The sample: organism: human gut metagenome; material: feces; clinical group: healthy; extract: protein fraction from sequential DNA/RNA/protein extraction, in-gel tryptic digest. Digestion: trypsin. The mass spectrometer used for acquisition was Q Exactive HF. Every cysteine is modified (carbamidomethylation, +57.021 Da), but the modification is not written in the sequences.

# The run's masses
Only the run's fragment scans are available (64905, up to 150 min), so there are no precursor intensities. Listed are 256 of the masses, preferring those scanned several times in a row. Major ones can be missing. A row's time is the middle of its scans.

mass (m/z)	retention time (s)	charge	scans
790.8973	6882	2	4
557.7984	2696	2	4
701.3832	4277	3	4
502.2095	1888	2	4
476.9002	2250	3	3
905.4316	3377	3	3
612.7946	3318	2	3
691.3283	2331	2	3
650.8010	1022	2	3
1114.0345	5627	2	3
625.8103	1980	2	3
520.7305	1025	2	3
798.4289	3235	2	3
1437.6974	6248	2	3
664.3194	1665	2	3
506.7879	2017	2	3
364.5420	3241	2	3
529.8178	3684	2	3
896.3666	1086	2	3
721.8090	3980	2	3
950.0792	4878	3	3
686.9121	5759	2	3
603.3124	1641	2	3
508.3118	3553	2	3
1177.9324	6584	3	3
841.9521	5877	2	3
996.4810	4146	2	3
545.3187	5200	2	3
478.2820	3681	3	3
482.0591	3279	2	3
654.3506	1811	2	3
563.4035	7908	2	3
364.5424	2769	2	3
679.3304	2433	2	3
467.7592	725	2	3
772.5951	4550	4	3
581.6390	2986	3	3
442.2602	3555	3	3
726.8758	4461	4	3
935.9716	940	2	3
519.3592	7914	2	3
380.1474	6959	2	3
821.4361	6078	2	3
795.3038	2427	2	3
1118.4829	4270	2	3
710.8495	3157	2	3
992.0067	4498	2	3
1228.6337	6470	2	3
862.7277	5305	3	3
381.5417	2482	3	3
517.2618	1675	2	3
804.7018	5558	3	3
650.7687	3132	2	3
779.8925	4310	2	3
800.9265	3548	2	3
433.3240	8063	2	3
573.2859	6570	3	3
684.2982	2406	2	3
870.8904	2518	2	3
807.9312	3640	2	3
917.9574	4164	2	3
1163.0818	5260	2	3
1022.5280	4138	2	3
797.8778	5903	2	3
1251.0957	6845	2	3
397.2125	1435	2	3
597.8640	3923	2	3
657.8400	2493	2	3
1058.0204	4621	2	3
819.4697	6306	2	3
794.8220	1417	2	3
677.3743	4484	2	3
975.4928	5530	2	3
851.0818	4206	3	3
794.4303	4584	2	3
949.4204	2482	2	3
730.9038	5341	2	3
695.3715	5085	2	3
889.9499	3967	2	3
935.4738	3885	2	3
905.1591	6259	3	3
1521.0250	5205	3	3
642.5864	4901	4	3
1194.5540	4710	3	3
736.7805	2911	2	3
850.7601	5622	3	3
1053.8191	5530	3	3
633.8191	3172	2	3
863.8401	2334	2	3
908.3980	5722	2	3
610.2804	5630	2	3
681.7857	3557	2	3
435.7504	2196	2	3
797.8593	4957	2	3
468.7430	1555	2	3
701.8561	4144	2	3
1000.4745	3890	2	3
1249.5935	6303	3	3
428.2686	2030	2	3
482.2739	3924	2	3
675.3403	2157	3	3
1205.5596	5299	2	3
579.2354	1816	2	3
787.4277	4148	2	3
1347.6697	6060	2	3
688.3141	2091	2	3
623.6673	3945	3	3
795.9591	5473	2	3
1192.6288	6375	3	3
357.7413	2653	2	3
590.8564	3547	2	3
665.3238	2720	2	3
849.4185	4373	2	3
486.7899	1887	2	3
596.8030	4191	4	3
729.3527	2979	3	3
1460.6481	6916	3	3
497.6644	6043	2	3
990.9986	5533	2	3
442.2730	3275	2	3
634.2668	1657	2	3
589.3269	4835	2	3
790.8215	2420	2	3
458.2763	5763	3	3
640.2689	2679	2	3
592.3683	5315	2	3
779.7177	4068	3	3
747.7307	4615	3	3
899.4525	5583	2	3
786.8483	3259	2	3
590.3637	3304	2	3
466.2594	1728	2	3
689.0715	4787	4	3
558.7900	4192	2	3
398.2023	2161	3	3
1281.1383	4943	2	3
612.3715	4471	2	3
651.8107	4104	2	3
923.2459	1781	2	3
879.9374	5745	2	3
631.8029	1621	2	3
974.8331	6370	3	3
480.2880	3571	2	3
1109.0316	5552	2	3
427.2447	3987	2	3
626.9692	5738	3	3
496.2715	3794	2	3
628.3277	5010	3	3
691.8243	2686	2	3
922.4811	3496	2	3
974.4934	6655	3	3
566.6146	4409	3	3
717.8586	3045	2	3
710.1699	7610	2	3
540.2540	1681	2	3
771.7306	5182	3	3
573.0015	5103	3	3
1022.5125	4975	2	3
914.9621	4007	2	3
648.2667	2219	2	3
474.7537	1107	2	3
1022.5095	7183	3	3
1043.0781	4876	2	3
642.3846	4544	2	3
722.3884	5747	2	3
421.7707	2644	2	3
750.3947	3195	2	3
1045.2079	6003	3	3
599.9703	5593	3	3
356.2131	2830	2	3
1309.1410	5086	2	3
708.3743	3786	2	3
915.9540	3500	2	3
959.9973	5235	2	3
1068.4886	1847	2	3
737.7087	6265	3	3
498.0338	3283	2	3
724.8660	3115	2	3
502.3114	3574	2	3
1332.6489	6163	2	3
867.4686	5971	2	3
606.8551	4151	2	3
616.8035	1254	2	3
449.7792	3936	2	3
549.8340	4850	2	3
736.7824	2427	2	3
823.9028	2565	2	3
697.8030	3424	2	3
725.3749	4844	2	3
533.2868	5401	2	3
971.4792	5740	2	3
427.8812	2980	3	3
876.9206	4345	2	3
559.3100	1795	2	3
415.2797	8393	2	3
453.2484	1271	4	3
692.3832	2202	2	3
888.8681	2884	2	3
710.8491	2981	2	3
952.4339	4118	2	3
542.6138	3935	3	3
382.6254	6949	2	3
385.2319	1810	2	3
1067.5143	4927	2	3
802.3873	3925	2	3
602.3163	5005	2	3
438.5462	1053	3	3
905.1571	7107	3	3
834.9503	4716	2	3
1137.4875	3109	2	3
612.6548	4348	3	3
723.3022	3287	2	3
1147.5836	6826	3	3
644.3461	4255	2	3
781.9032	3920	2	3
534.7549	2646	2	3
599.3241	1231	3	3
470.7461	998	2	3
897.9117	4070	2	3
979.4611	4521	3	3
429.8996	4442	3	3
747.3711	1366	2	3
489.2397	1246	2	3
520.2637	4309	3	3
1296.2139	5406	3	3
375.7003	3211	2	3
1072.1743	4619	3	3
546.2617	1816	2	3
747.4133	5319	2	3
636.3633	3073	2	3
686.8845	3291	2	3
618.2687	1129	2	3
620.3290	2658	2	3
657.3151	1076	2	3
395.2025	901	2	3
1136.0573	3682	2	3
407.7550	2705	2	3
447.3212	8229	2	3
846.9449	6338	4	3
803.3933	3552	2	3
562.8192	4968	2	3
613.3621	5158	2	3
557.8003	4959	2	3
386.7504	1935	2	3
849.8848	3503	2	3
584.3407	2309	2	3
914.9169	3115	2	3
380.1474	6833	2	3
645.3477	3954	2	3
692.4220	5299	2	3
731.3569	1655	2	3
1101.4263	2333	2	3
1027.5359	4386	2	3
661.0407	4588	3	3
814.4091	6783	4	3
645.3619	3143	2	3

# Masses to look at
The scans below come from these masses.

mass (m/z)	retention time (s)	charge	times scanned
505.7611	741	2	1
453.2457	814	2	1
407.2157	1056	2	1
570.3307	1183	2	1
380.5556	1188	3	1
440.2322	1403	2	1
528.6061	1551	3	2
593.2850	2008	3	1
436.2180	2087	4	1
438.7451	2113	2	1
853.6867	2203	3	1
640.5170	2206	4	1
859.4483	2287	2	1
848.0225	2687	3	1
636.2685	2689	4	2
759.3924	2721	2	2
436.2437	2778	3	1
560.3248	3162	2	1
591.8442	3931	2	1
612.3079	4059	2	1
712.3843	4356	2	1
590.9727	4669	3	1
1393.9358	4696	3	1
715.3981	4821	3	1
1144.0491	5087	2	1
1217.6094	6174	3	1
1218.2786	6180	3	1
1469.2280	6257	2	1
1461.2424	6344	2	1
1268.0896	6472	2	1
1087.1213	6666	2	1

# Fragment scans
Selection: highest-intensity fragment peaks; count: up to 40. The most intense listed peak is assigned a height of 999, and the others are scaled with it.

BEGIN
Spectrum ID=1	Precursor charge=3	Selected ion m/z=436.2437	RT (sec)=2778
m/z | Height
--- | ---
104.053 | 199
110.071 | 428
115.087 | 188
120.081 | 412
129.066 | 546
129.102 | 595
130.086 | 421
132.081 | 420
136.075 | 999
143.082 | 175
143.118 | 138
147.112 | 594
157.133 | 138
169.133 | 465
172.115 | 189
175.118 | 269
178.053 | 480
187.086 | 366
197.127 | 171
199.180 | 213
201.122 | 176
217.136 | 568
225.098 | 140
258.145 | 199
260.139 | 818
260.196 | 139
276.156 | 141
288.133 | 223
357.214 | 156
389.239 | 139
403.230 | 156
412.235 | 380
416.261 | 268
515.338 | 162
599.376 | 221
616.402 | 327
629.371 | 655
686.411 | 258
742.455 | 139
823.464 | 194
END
Possible peptides:
1. TWPVHSPIIEK [99%]
Peak identities: 110.071 [imm. H]; 129.102 [y1-H2O]; 130.086 [y1-NH3]; 147.112 [y1]; 258.145 [y2-H2O]; 260.139 [a2]; 276.156 [y2]; 288.133 [b2]; 389.239 [y3]; 403.230 [y7-H2O²⁺]; 412.235 [y7²⁺]; 599.376 [y5]; 686.411 [y6]; 823.464 [y7]

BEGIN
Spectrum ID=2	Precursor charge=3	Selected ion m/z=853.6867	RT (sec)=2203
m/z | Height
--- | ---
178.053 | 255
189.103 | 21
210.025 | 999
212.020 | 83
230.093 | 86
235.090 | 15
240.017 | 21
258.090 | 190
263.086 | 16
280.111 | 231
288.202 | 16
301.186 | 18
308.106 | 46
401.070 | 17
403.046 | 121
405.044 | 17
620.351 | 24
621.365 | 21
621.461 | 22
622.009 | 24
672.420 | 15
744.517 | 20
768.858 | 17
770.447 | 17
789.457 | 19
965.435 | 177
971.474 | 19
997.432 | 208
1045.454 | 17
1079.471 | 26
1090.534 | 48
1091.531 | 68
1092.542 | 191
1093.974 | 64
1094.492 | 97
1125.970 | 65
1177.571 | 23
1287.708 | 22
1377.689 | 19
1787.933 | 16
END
Possible peptides:
1. CFPCPSGGCPQM[Oxidation]GHYADRYPGK at M+1 [60%]
Peak identities: 280.111 [a2]; 301.186 [y3]; 308.106 [b2]; 620.351 [y5]; 965.435 [y18-CH4SO²⁺]; 997.432 [y18²⁺]; 1093.974 [y20-CH4SO²⁺]; 1125.970 [y20²⁺]

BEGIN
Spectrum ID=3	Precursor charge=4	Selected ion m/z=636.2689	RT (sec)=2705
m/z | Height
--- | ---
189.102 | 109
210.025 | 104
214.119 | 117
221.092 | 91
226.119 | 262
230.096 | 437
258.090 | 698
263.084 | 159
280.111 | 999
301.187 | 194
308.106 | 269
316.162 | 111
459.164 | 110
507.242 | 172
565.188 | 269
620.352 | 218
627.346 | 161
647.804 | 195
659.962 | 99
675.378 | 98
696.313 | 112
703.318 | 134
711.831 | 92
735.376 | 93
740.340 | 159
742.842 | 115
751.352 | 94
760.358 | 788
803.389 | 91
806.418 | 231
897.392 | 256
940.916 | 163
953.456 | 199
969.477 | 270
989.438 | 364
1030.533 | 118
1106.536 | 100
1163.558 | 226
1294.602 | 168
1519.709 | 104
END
Possible peptides:
1. CFPCPSGGCPQMGHYADRYPGK [99%]
Peak identities: 226.119 [internal PQ]; 230.096 [internal PC-CO]; 258.090 [internal PC]; 280.111 [a2]; 301.187 [y3]; 308.106 [b2]; 459.164 [internal PSGGC]; 507.242 [y13³⁺]; 565.188 [b4]; 620.352 [y5]; 647.804 [y11²⁺]; 659.962 [y18³⁺]; 703.318 [y12-NH3²⁺]; 711.831 [y12²⁺]; 735.376 [y6]; 751.352 [y13-H2O²⁺]; 760.358 [y13²⁺]; 806.418 [y7]; 897.392 [y16²⁺]; 940.916 [y17²⁺]; 969.477 [y8]; 989.438 [y18²⁺]; 1106.536 [y9]; 1163.558 [y10]; 1294.602 [y11]; 1519.709 [y13]

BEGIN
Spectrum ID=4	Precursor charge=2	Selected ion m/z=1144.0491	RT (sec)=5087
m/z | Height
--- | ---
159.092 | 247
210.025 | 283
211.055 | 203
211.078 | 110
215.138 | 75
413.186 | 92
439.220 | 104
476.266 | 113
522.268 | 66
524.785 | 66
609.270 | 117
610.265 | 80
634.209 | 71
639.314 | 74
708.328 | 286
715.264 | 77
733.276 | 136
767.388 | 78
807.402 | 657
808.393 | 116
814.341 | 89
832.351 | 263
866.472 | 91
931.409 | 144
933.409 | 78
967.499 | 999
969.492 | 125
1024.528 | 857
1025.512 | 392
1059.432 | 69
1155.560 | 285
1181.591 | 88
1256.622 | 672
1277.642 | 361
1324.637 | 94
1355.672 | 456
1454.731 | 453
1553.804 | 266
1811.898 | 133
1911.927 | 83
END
Possible peptides:
1. DATGCEVVVVTMGPPPAEGMLR at M+1 [90%]
Peak identities: 476.266 [y4]; 634.209 [b6]; 715.264 [b7-H2O]; 733.276 [b7]; 814.341 [b8-H2O]; 832.351 [b8]; 931.409 [b9]; 967.499 [y9]; 1024.528 [y10]; 1155.560 [y11]; 1256.622 [y12]; 1355.672 [y13]; 1454.731 [y14]; 1553.804 [y15]

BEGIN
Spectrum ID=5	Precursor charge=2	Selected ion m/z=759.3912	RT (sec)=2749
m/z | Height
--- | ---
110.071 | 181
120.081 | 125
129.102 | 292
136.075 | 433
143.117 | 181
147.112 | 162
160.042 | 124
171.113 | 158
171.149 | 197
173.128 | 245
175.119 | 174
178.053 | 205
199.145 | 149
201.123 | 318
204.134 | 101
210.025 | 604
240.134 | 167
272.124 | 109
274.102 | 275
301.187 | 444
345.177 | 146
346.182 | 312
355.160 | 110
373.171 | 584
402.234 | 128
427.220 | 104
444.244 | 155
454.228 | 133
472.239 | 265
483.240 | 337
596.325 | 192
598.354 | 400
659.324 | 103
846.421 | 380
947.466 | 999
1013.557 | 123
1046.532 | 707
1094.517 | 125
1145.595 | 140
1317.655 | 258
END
Possible peptides:
1. VTGDVVTSYIHGGGR [99%]
Peak identities: 110.071 [imm. H]; 136.075 [imm. Y]; 171.149 [internal VV-CO]; 173.128 [a2]; 175.119 [y1]; 199.145 [internal VV]; 201.123 [b2]; 240.134 [b3-H2O]; 272.124 [internal GDV]; 274.102 [internal TGD]; 345.177 [a4]; 346.182 [y4]; 355.160 [b4-H2O]; 373.171 [b4]; 444.244 [a5]; 454.228 [b5-H2O]; 472.239 [b5]; 483.240 [y5]; 596.325 [y6]; 659.324 [y13²⁺]; 846.421 [y8]; 947.466 [y9]; 1046.532 [y10]; 1145.595 [y11]; 1317.655 [y13]

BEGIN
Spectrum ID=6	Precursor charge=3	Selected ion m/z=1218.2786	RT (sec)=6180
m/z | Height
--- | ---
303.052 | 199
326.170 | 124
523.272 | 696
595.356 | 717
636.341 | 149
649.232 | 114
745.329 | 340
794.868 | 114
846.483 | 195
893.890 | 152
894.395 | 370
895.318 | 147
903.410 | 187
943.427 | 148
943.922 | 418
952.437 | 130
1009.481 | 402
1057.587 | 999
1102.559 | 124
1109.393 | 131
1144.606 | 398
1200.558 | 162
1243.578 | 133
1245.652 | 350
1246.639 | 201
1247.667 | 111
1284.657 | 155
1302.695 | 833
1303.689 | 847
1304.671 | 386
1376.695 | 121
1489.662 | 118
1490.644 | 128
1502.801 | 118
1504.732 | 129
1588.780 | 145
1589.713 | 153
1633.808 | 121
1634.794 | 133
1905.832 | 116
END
Possible peptides:
1. RPVEIPGSEYDMDVDTVIMSLGTSPNPLISSTTK at M+3 [90%]
Peak identities: 326.170 [internal PVE]; 523.272 [y5]; 595.356 [b5]; 745.329 [b13²⁺]; 794.868 [b14²⁺]; 846.483 [y8]; 893.890 [b16-H2O²⁺]; 894.395 [b16-NH3²⁺]; 943.427 [b17-H2O²⁺]; 943.922 [b17-NH3²⁺]; 952.437 [b17²⁺]; 1057.587 [y10]; 1144.606 [y11]; 1243.578 [b11]; 1245.652 [y12]; 1284.657 [y13-H2O]; 1302.695 [y13]; 1303.689 [y13 M+1]; 1489.662 [b13]; 1502.801 [y15]

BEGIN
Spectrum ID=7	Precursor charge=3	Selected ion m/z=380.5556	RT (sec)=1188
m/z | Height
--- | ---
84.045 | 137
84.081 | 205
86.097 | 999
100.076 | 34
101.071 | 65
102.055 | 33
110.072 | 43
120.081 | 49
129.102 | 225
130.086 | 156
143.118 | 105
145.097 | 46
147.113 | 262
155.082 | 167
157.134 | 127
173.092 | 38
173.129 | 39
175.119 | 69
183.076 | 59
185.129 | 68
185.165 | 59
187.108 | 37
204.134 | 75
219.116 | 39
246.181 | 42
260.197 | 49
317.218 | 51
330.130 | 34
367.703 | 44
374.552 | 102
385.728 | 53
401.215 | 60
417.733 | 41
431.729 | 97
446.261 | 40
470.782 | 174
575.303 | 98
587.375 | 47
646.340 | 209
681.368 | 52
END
Possible peptides:
1. QAGIRPEQIK [90%]
Peak identities: 84.045 [imm. E-H2O]; 84.081 [imm. K-NH3]; 86.097 [imm. L/I]; 101.071 [a1]; 102.055 [imm. E]; 129.102 [y1-H2O]; 130.086 [y1-NH3]; 147.113 [y1]; 183.076 [b2-NH3]; 260.197 [y2]; 367.703 [b7-H2O²⁺]; 374.552 [p-H2O³⁺]; 385.728 [y6²⁺]; 431.729 [b8-H2O²⁺]; 470.782 [y8²⁺]

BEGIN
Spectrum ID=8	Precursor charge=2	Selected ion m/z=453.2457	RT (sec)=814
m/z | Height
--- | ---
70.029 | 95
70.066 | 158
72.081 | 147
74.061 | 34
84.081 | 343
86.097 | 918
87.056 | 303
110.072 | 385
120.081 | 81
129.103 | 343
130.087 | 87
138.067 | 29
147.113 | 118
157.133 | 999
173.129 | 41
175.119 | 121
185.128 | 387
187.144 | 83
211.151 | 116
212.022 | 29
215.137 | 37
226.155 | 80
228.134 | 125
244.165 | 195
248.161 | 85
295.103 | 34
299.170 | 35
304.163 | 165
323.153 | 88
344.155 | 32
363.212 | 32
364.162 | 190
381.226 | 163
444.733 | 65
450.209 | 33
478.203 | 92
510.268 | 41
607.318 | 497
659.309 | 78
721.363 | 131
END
Possible peptides:
1. ALNPEHPK [99%]
Peak identities: 70.066 [imm. P]; 84.081 [imm. K-NH3]; 86.097 [imm. L/I]; 87.056 [imm. N]; 110.072 [imm. H]; 129.103 [y1-H2O]; 130.087 [y1-NH3]; 147.113 [y1]; 157.133 [a2]; 185.128 [b2]; 226.155 [y2-H2O]; 228.134 [internal LN]; 244.165 [y2]; 299.170 [b3]; 304.163 [y5²⁺]; 323.153 [b6-NH3²⁺]; 363.212 [y3-H2O]; 364.162 [internal PEH]; 381.226 [y3]; 444.733 [p-NH3²⁺]; 478.203 [internal NPEH]; 510.268 [y4]; 607.318 [y5]; 721.363 [y6]

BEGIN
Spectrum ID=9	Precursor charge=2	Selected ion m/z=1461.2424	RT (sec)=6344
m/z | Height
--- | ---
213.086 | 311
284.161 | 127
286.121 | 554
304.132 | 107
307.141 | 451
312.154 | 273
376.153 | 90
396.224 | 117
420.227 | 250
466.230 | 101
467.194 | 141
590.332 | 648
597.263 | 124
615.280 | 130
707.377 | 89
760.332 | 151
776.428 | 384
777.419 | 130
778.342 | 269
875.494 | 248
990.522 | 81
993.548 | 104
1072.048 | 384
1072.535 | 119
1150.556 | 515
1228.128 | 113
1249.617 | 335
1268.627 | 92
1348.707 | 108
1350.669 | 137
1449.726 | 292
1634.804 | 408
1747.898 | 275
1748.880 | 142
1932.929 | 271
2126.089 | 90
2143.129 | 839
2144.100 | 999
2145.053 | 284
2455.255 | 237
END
Possible peptides:
1. ATMYPDVPIGQLGQTVVCDVSVGLICK at M+1 [85%]
2. ATMYPDVPIGQ[Deamidated]LGQTVVCDVSVGLICK [15%]
Peak identities, assuming the first: 213.086 [internal PD]; 286.121 [b3-H2O]; 304.132 [b3]; 307.141 [y2]; 312.154 [internal PDV]; 396.224 [internal PIGQ]; 420.227 [y3]; 467.194 [b4]; 590.332 [y5]; 760.332 [b7-H2O]; 776.428 [y7]; 778.342 [b7]; 875.494 [y8]; 990.522 [y9]; 1072.048 [y20²⁺]; 1150.556 [y10]; 1249.617 [y11]; 1268.627 [b12-H2O]; 1348.707 [y12]; 1449.726 [y13]; 1634.804 [y15]; 1747.898 [y16]; 2126.089 [y20-NH3]; 2143.129 [y20]; 2145.053 [b20]

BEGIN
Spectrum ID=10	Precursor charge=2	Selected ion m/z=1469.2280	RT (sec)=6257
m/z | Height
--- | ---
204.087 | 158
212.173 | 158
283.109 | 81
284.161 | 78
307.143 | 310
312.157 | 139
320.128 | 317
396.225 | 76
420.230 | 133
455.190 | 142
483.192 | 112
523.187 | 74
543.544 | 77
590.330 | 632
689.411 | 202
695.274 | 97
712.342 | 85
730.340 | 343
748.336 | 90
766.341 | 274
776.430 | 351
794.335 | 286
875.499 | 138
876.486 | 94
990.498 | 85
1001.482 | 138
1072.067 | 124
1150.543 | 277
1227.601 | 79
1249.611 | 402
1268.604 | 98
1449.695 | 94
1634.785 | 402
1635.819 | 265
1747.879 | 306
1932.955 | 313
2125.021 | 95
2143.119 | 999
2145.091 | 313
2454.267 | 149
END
Possible peptides:
1. ATM[Oxidation]YPDVPIGQLGQTVVCDVSVGLICK at M+1 [99%]
Peak identities: 307.143 [y2]; 312.157 [internal PDV]; 320.128 [b3]; 396.225 [internal PIGQ]; 420.230 [y3]; 483.192 [b4]; 523.187 [internal M[Oxidation]YPD]; 590.330 [y5]; 689.411 [y6]; 695.274 [b6]; 730.340 [b7-CH4SO]; 766.341 [a7]; 776.430 [y7]; 794.335 [b7]; 875.499 [y8]; 1072.067 [y20²⁺]; 1150.543 [y10]; 1249.611 [y11]; 1747.879 [y16]; 1932.955 [y18]; 2143.119 [y20]; 2454.267 [y23]

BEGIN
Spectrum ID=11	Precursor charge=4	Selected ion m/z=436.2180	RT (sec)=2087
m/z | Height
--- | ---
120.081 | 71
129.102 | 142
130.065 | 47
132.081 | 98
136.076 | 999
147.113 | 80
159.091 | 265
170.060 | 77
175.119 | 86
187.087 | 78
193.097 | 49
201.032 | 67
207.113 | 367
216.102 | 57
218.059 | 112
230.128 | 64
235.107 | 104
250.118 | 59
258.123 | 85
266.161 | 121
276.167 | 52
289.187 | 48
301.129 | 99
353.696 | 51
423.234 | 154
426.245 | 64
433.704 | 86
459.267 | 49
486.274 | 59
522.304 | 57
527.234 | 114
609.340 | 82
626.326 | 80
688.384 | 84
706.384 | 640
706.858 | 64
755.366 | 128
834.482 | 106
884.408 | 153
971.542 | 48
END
Possible peptides:
1. LGCNYYHKPSVFTR [99%]
Peak identities: 120.081 [imm. F]; 136.076 [imm. Y]; 175.119 [y1]; 218.059 [internal GC]; 266.161 [internal HK]; 276.167 [y2]; 301.129 [internal YH]; 353.696 [y6²⁺]; 423.234 [y3]; 486.274 [y8²⁺]; 522.304 [y4]; 609.340 [y5]; 688.384 [y6-H2O]; 706.384 [y6]; 834.482 [y7]; 971.542 [y8]

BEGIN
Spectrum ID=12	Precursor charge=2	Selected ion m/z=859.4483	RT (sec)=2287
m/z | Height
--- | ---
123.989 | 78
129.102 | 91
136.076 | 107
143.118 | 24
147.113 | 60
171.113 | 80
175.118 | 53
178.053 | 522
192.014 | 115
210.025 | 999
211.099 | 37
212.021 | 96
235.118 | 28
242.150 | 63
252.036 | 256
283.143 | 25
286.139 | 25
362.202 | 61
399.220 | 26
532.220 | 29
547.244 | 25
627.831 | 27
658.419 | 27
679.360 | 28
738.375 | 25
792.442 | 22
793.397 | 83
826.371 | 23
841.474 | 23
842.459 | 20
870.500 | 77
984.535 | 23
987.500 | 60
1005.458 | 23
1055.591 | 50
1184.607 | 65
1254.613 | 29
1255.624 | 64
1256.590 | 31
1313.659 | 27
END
Possible peptides:
1. VAAYQEANPDKEIIR at M+1 [95%]
Peak identities: 136.076 [imm. Y]; 143.118 [a2]; 171.113 [b2]; 175.118 [y1]; 242.150 [b3]; 658.419 [y5]; 738.375 [y12²⁺]; 870.500 [y7]; 984.535 [y8]; 1055.591 [y9]; 1184.607 [y10]

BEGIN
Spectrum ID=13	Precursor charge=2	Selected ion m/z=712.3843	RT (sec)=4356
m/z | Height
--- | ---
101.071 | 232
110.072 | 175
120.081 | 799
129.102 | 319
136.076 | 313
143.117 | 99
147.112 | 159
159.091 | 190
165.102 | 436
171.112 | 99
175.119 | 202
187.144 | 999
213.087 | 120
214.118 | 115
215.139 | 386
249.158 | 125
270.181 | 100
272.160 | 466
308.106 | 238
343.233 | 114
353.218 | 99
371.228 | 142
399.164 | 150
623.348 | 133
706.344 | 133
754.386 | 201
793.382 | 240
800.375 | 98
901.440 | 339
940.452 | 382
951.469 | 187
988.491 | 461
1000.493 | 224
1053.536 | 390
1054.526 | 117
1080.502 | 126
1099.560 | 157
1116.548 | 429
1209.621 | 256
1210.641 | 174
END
Possible peptides:
1. TIGVLFSGNTTWK [99%]
Peak identities: 120.081 [imm. F]; 129.102 [y1-H2O]; 143.117 [internal IG-CO]; 147.112 [y1]; 159.091 [imm. W]; 171.112 [internal IG]; 187.144 [a2]; 215.139 [b2]; 270.181 [internal IGV]; 272.160 [b3]; 343.233 [a4]; 353.218 [b4-H2O]; 371.228 [b4]; 706.344 [y6]; 793.382 [y7]; 940.452 [y8]; 1053.536 [y9]; 1209.621 [y11]

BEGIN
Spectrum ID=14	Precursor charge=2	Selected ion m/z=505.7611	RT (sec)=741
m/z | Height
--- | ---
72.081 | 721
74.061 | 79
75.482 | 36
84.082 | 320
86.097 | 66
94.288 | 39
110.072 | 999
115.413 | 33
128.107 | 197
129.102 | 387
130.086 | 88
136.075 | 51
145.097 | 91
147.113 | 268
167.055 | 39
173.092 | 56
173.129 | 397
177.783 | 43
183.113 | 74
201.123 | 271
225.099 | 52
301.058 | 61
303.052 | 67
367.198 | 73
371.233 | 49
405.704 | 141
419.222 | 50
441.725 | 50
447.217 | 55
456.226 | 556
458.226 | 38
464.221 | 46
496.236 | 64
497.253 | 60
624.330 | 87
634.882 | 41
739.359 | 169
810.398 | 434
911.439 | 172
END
Possible peptides:
1. VTADKEGYK [99%]
Peak identities: 72.081 [imm. V]; 74.061 [imm. T]; 84.082 [imm. K-NH3]; 129.102 [y1-H2O]; 130.086 [y1-NH3]; 136.075 [imm. Y]; 145.097 [internal TA-CO]; 147.113 [y1]; 173.092 [internal TA]; 173.129 [a2]; 183.113 [b2-H2O]; 201.123 [b2]; 367.198 [y3]; 405.704 [y7²⁺]; 447.217 [y8-H2O²⁺]; 456.226 [y8²⁺]; 496.236 [y4]; 497.253 [p-NH3²⁺]; 624.330 [y5]; 739.359 [y6]; 810.398 [y7]; 911.439 [y8]

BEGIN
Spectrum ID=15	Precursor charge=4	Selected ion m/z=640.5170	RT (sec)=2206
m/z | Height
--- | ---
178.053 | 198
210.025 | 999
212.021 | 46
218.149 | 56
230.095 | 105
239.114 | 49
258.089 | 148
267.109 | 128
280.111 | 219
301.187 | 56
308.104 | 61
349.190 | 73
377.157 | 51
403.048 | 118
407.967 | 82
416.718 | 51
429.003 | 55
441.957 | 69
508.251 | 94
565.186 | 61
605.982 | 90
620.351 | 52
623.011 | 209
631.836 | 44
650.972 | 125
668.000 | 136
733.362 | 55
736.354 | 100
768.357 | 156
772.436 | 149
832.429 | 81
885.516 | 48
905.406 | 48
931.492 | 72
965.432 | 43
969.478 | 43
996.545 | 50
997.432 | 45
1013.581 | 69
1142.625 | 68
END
Possible peptides:
1. CFPCPSGGCPQM[Oxidation]GHYADRYPGK at M+1 [90%]
Peak identities: 280.111 [a2]; 301.187 [y3]; 308.104 [b2]; 565.186 [b4]; 620.351 [y5]; 736.354 [y13-CH4SO²⁺]; 768.357 [y13²⁺]; 965.432 [y18-CH4SO²⁺]; 969.478 [y8]; 997.432 [y18²⁺]

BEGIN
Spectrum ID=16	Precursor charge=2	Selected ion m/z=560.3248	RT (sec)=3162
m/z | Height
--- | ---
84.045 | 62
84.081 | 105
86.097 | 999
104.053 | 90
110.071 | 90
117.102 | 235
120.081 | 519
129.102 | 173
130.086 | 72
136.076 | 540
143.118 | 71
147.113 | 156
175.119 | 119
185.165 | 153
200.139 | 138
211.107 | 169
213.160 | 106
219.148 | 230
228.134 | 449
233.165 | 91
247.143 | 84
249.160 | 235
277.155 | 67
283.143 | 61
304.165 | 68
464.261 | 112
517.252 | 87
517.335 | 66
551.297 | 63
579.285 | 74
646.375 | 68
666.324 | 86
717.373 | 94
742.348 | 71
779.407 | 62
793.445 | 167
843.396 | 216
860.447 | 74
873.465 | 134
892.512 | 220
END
Possible peptides:
1. VQVFEGTVLK [99%]
Peak identities: 84.045 [imm. E-H2O]; 84.081 [imm. K-NH3]; 86.097 [imm. L/I]; 120.081 [imm. F]; 129.102 [y1-H2O]; 130.086 [y1-NH3]; 147.113 [y1]; 185.165 [internal VL-CO]; 200.139 [a2]; 211.107 [b2-NH3]; 213.160 [internal VL]; 219.148 [internal VF-CO]; 228.134 [b2]; 247.143 [internal VF]; 517.335 [y5]; 646.375 [y6]; 793.445 [y7]; 860.447 [b8]; 892.512 [y8]

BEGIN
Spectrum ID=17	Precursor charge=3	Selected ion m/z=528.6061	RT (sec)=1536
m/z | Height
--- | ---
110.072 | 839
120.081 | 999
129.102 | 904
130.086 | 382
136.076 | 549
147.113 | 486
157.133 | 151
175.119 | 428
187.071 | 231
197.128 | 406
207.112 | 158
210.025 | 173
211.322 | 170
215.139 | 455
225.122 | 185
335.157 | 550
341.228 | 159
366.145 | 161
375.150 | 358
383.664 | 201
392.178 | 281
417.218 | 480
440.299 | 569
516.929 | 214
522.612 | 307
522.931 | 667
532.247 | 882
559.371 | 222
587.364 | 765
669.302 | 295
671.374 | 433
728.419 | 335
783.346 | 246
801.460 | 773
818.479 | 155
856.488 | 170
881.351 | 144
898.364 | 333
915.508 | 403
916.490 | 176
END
Possible peptides:
1. RALVFVDNHDNQR [99%]
Peak identities: 110.072 [imm. H]; 120.081 [imm. F]; 175.119 [y1]; 335.157 [y5²⁺]; 341.228 [b3]; 383.664 [y6-NH3²⁺]; 392.178 [y6²⁺]; 417.218 [y3]; 440.299 [b4]; 522.931 [p-NH3³⁺]; 532.247 [y4]; 559.371 [a5]; 587.364 [b5]; 669.302 [y5]; 783.346 [y6]; 801.460 [b7]; 881.351 [y7-NH3]; 898.364 [y7]; 915.508 [b8]

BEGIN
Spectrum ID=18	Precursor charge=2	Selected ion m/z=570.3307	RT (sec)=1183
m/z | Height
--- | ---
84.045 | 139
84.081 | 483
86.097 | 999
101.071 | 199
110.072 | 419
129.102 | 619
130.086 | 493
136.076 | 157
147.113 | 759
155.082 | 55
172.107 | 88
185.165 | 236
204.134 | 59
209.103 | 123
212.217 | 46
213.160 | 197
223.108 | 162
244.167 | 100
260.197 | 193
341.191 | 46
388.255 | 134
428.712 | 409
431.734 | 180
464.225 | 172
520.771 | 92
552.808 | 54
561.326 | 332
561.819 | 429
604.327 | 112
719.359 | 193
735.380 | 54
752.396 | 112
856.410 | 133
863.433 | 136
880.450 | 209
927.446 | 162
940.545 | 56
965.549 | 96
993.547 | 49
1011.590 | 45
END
Possible peptides:
1. QAGIRPEQIK [99%]
Peak identities: 84.045 [imm. E-H2O]; 84.081 [imm. K-NH3]; 86.097 [imm. L/I]; 101.071 [a1]; 129.102 [y1-H2O]; 130.086 [y1-NH3]; 147.113 [y1]; 172.107 [a2]; 260.197 [y2]; 388.255 [y3]; 431.734 [b8-H2O²⁺]; 561.326 [p-H2O²⁺]; 561.819 [p-NH3²⁺]; 735.380 [b7-NH3]; 752.396 [b7]; 863.433 [b8-NH3]; 880.450 [b8]; 940.545 [y8]; 965.549 [a9]; 993.547 [b9]; 1011.590 [y9]

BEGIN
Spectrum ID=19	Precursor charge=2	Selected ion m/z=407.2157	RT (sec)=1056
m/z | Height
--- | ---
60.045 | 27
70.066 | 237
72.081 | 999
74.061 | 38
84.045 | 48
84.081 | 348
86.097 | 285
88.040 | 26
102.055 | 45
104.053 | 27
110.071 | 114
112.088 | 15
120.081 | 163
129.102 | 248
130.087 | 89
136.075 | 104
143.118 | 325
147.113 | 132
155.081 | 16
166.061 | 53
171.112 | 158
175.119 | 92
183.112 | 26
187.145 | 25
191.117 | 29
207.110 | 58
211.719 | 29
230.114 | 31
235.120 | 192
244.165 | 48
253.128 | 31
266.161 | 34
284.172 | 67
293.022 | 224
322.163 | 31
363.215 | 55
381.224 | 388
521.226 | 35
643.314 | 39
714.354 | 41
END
Possible peptides:
1. VAFDPHK [99%]
Peak identities: 70.066 [imm. P]; 72.081 [imm. V]; 84.081 [imm. K-NH3]; 88.040 [imm. D]; 110.071 [imm. H]; 120.081 [imm. F]; 129.102 [y1-H2O]; 130.087 [y1-NH3]; 143.118 [a2]; 147.113 [y1]; 171.112 [b2]; 235.120 [internal PH]; 266.161 [y2-H2O]; 284.172 [y2]; 322.163 [y5²⁺]; 363.215 [y3-H2O]; 381.224 [y3]; 643.314 [y5]; 714.354 [y6]

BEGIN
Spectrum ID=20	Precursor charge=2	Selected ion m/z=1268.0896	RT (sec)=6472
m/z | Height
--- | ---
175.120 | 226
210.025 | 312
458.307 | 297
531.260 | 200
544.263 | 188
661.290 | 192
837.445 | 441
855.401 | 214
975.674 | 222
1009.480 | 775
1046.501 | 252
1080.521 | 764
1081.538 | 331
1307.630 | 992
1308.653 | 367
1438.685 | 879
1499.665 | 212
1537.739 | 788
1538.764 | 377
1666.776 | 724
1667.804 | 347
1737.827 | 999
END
Possible peptides:
1. FFENCVAEVMNLAGDYSELAVR at M+1 [85%]
Peak identities: 175.120 [y1]; 458.307 [y4]; 837.445 [y7]; 1009.480 [y9]; 1080.521 [y10]; 1307.630 [y12]; 1438.685 [y13]; 1537.739 [y14]; 1666.776 [y15]; 1737.827 [y16]

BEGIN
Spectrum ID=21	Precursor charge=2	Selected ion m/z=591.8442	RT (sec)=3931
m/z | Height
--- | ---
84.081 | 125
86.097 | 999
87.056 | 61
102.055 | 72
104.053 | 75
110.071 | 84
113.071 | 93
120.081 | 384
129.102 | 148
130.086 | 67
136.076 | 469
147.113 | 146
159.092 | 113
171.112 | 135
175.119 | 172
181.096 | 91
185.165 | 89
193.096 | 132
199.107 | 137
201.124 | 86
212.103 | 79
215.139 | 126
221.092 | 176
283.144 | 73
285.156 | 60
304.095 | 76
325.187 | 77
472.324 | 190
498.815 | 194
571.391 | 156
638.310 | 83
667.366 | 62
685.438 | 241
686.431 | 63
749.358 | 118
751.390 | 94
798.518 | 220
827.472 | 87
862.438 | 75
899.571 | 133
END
Possible peptides:
1. ADPTLNVALLR [99%]
Peak identities: 86.097 [imm. L/I]; 87.056 [imm. N]; 175.119 [y1]; 285.156 [internal NVA]; 472.324 [y4]; 498.815 [y9²⁺]; 571.391 [y5]; 685.438 [y6]; 798.518 [y7]; 899.571 [y8]

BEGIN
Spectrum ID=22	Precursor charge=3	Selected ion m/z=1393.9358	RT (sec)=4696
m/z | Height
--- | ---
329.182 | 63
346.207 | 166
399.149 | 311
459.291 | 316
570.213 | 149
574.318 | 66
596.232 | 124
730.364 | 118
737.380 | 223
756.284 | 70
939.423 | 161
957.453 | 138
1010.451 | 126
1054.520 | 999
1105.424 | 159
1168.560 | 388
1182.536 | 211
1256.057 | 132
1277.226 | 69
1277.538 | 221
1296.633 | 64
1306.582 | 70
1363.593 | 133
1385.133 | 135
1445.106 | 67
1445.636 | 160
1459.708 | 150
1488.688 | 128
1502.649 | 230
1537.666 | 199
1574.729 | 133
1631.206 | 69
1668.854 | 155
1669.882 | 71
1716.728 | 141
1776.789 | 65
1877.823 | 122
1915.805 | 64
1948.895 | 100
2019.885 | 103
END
Possible peptides:
1. ADYPEGDGNWANYN[Deamidated]TFGSAEAATSDDYKNPGYYDIQAK [65%]
2. ADYPEGDGNWAN[Deamidated]YNTFGSAEAATSDDYKNPGYYDIQAK [25%]
Peak identities, assuming the first: 329.182 [y3-NH3]; 346.207 [y3]; 399.149 [internal PEGD]; 459.291 [y4]; 570.213 [internal PEGDGN]; 574.318 [y5]; 596.232 [internal PGYYD]; 730.364 [y12²⁺]; 737.380 [y6]; 939.423 [y16²⁺]; 957.453 [y8]; 1010.451 [y18²⁺]; 1054.520 [y9]; 1105.424 [b10]; 1168.560 [y10]; 1182.536 [y22²⁺]; 1256.057 [y23²⁺]; 1277.538 [y35³⁺]; 1296.633 [y11]; 1306.582 [y24²⁺]; 1445.636 [y26²⁺]; 1459.708 [y12]; 1502.649 [y27²⁺]; 1574.729 [y13]; 1631.206 [y29²⁺]; 1716.728 [y31²⁺]; 1776.789 [y15]; 1877.823 [y16]; 1915.805 [y35²⁺]; 1948.895 [y17]; 2019.885 [y18]

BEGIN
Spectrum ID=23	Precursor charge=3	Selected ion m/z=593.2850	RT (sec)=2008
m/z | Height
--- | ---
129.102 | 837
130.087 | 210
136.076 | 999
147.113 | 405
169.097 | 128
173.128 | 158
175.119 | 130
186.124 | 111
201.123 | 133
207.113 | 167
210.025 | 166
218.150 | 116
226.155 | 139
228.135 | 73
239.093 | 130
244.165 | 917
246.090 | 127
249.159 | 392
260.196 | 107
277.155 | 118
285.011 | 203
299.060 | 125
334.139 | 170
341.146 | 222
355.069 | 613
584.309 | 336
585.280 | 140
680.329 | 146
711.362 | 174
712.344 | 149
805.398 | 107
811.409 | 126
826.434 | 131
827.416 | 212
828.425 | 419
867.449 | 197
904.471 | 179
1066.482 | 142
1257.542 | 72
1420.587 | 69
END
Possible peptides:
1. IYEDNEGKPFPQDPK at M+1 [75%]
2. IYEDN[Deamidated]EGKPFPQDPK [15%]
Peak identities, assuming the first: 129.102 [y1-H2O]; 130.087 [y1-NH3]; 136.076 [imm. Y]; 147.113 [y1]; 186.124 [internal GK]; 226.155 [y2-H2O]; 244.165 [y2]; 249.159 [a2]; 277.155 [b2]; 341.146 [internal PQD]; 584.309 [y5]; 828.425 [y7]

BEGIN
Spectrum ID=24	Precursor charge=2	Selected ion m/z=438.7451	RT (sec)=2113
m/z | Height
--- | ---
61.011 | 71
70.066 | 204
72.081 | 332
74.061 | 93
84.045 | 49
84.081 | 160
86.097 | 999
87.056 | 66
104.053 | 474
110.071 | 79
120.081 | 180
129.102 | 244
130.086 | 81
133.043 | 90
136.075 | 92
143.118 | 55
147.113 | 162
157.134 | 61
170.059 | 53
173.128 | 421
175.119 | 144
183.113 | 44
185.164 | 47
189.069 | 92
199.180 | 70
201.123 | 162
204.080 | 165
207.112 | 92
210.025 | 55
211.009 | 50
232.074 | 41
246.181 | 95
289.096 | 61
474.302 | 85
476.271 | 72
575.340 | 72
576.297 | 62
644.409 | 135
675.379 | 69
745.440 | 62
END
Possible peptides:
1. MGIITDVK [40%]
2. MGIVTDIK [40%]
Peak identities, assuming the first: 72.081 [imm. V]; 74.061 [imm. T]; 84.081 [imm. K-NH3]; 86.097 [imm. L/I]; 104.053 [imm. M]; 129.102 [y1-H2O]; 130.086 [y1-NH3]; 147.113 [y1]; 189.069 [b2]; 246.181 [y2]; 575.340 [y5]; 745.440 [y7]

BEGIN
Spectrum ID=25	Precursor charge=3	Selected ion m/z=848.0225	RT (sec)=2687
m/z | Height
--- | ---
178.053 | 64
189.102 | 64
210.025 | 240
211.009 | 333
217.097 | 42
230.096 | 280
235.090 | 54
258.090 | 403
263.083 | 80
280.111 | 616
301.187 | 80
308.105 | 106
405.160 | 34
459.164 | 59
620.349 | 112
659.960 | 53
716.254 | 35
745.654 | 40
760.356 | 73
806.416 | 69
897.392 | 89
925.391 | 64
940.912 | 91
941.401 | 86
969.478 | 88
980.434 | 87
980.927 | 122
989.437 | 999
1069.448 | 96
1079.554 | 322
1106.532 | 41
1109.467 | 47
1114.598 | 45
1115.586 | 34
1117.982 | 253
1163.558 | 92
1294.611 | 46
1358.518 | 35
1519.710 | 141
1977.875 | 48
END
Same neutral mass as scan 3, in a different charge state and at about the same time. The peaks in common include scan 3's y9, y10, y11, y13, y13²⁺, y16²⁺, y17²⁺ and y18²⁺.
Possible peptides:
1. CFPCPSGGCPQMGHYADRYPGK [99%]
Peak identities: 230.096 [internal PC-CO]; 258.090 [internal PC]; 280.111 [a2]; 301.187 [y3]; 308.105 [b2]; 405.160 [b3]; 459.164 [internal PSGGC]; 620.349 [y5]; 745.654 [y20³⁺]; 760.356 [y13²⁺]; 806.416 [y7]; 897.392 [y16²⁺]; 940.912 [y17²⁺]; 969.478 [y8]; 980.434 [y18-H2O²⁺]; 980.927 [y18-NH3²⁺]; 989.437 [y18²⁺]; 1069.448 [y19²⁺]; 1106.532 [y9]; 1109.467 [y20-NH3²⁺]; 1117.982 [y20²⁺]; 1163.558 [y10]; 1294.611 [y11]; 1519.710 [y13]; 1977.875 [y18]

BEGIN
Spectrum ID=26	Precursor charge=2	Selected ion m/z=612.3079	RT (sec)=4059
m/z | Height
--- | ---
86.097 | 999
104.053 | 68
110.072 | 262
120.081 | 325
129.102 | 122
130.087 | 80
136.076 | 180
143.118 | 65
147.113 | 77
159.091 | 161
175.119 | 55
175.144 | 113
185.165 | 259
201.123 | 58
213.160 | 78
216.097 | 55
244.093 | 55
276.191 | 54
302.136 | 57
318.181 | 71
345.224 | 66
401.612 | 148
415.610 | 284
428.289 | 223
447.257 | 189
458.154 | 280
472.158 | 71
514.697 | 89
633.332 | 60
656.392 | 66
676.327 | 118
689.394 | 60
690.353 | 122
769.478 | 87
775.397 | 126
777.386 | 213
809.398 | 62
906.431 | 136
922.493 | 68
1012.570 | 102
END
Possible peptides:
1. FGIMVTDDIGR [99%]
Peak identities: 86.097 [imm. L/I]; 104.053 [imm. M]; 120.081 [imm. F]; 175.119 [y1]; 318.181 [b3]; 345.224 [y3]; 676.327 [y6]; 775.397 [y7]; 906.431 [y8]

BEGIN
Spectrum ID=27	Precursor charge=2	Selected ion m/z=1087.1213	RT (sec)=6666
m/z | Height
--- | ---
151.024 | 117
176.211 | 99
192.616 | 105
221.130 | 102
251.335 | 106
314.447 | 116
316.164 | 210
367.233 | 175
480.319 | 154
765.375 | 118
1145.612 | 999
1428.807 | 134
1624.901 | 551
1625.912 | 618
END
Possible peptides:
1. FSVLTPVGLLPIAVAGFDIDK at M+1 [60%]
Peak identities: 316.164 [b3-H2O]; 367.233 [internal PVGL]; 480.319 [internal PVGLL]; 765.375 [y7]; 1145.612 [y11]; 1428.807 [y14]; 1624.901 [y16]; 1625.912 [y16 M+1]

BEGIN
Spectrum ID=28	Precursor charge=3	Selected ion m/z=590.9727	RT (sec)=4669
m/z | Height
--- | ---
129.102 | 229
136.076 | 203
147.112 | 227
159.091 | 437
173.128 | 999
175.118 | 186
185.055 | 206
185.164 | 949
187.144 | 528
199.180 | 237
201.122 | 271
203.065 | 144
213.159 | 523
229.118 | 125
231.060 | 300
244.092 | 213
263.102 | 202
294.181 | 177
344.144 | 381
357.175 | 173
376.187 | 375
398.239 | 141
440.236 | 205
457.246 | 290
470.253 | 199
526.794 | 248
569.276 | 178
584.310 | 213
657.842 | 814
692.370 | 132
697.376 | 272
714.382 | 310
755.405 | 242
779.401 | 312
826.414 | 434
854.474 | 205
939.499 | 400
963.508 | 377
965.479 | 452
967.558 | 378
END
Possible peptides:
1. DDLIFDIIEKEHQR [99%]
Peak identities: 175.118 [y1]; 203.065 [a2]; 231.060 [b2]; 344.144 [b3]; 376.187 [internal IFD]; 440.236 [y3]; 470.253 [y7²⁺]; 526.794 [y8²⁺]; 569.276 [y4]; 584.310 [y9²⁺]; 657.842 [y10²⁺]; 697.376 [y5]; 714.382 [y11²⁺]; 826.414 [y6]; 939.499 [y7]

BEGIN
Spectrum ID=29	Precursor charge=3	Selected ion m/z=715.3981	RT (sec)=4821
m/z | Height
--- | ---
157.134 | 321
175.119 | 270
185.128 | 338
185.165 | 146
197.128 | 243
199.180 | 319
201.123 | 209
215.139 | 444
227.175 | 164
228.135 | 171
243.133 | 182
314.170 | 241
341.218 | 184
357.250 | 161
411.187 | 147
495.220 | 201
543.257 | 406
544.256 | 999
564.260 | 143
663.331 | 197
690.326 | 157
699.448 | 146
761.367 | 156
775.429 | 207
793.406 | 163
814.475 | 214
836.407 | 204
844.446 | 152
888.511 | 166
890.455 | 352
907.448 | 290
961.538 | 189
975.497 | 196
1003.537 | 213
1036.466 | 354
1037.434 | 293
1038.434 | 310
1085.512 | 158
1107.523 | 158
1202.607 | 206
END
Possible peptides:
1. QPLVATETVDKFDVLVNVR at M+1 [60%]
Peak identities: 175.119 [y1]; 699.448 [y6]; 814.475 [y7]; 844.446 [y15-H2O²⁺]; 961.538 [y8]

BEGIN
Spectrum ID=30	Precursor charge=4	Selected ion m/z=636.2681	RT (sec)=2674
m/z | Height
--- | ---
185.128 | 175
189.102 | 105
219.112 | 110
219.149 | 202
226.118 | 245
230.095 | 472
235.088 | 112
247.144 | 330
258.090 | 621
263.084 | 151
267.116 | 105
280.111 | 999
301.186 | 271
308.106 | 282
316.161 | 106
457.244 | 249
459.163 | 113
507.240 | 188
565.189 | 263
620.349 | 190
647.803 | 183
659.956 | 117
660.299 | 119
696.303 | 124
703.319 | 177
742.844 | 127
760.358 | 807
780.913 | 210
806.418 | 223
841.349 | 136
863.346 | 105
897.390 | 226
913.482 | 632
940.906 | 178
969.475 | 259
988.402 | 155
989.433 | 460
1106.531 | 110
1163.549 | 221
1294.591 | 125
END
Same neutral mass as scan 25, at another charge and at about the same time. The peaks in common include that scan's y8, y9, y10, y11, y13²⁺, y16²⁺, y17²⁺ and y18²⁺.
Possible peptides:
1. CFPCPSGGCPQMGHYADRYPGK [99%]
Peak identities: 226.118 [internal PQ]; 230.095 [internal PC-CO]; 258.090 [internal PC]; 280.111 [a2]; 301.186 [y3]; 308.106 [b2]; 459.163 [internal PSGGC]; 507.240 [y13³⁺]; 565.189 [b4]; 620.349 [y5]; 647.803 [y11²⁺]; 659.956 [y18³⁺]; 703.319 [y12-NH3²⁺]; 760.358 [y13²⁺]; 806.418 [y7]; 897.390 [y16²⁺]; 940.906 [y17²⁺]; 969.475 [y8]; 989.433 [y18²⁺]; 1106.531 [y9]; 1163.549 [y10]; 1294.591 [y11]

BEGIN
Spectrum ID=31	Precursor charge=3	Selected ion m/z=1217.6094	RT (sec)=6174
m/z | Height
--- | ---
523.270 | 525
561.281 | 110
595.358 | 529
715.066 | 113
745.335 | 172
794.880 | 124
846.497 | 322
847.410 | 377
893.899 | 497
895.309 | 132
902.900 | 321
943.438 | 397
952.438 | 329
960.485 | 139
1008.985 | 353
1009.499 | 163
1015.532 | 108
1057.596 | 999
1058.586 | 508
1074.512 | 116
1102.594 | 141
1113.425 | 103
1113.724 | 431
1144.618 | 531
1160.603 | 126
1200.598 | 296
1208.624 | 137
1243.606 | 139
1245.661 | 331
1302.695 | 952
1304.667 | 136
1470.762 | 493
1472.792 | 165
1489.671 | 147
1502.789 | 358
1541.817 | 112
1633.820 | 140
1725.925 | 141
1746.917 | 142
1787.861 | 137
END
Possible peptides:
1. RPVEIPGSEYDMDVDTVIMSLGTSPNPLISSTTK at M+1 [90%]
Peak identities: 523.270 [y5]; 595.358 [b5]; 745.335 [b13²⁺]; 794.880 [b14²⁺]; 846.497 [y8]; 893.899 [b16-H2O²⁺]; 902.900 [b16²⁺]; 943.438 [b17-H2O²⁺]; 952.438 [b17²⁺]; 1008.985 [b18²⁺]; 1057.596 [y10]; 1074.512 [b19²⁺]; 1144.618 [y11]; 1243.606 [b11]; 1245.661 [y12]; 1302.695 [y13]; 1489.671 [b13]; 1502.789 [y15]; 1633.820 [y16]; 1746.917 [y17]

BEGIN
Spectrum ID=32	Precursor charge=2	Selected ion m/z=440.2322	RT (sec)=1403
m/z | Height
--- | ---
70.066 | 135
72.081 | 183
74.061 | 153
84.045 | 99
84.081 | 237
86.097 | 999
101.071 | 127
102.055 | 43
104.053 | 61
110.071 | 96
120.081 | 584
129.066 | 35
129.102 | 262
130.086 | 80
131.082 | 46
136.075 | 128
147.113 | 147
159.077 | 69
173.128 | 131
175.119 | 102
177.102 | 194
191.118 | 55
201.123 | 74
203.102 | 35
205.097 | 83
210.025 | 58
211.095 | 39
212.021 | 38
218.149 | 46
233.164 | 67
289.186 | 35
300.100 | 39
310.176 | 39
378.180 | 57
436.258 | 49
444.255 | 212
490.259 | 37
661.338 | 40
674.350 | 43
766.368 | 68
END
Possible peptides:
1. LSQDFAAK [99%]
Peak identities: 84.045 [imm. Q-NH3]; 84.081 [imm. K-NH3]; 86.097 [imm. L/I]; 101.071 [imm. Q]; 120.081 [imm. F]; 129.102 [y1-H2O]; 130.086 [y1-NH3]; 147.113 [y1]; 173.128 [a2]; 201.123 [b2]; 218.149 [y2]; 289.186 [y3]; 436.258 [y4]; 766.368 [y7]

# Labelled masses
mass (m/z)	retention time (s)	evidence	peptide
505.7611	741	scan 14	VTADKEGYK
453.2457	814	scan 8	ALNPEHPK
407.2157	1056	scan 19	VAFDPHK
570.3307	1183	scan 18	QAGIRPEQIK
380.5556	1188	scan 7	QAGIRPEQIK
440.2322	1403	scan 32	LSQDFAAK
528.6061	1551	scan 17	RALVFVDNHDNQR
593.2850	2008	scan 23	IYEDNEGKPFPQDPK at M+1 (uncertain)
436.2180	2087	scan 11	LGCNYYHKPSVFTR
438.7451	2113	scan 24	MGIITDVK (only a guess)
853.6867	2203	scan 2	CFPCPSGGCPQM[Oxidation]GHYADRYPGK at M+1 (uncertain)
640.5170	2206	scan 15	CFPCPSGGCPQM[Oxidation]GHYADRYPGK at M+1
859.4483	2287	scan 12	VAAYQEANPDKEIIR at M+1
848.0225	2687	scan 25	CFPCPSGGCPQMGHYADRYPGK
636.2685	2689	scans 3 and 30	CFPCPSGGCPQMGHYADRYPGK
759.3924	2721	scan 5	VTGDVVTSYIHGGGR
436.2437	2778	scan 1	TWPVHSPIIEK
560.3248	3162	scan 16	VQVFEGTVLK
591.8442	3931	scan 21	ADPTLNVALLR
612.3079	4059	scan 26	FGIMVTDDIGR
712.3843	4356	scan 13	TIGVLFSGNTTWK
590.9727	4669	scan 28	DDLIFDIIEKEHQR
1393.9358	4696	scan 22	ADYPEGDGNWANYN[Deamidated]TFGSAEAATSDDYKNPGYYDIQAK (site uncertain)
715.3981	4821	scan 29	QPLVATETVDKFDVLVNVR at M+1 (uncertain)
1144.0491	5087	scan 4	DATGCEVVVVTMGPPPAEGMLR at M+1
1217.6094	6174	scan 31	RPVEIPGSEYDMDVDTVIMSLGTSPNPLISSTTK at M+1
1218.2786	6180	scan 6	RPVEIPGSEYDMDVDTVIMSLGTSPNPLISSTTK at M+3
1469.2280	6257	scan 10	ATM[Oxidation]YPDVPIGQLGQTVVCDVSVGLICK at M+1
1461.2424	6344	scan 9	ATMYPDVPIGQLGQTVVCDVSVGLICK at M+1
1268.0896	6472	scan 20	FFENCVAEVMNLAGDYSELAVR at M+1
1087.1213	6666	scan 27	FSVLTPVGLLPIAVAGFDIDK at M+1 (uncertain)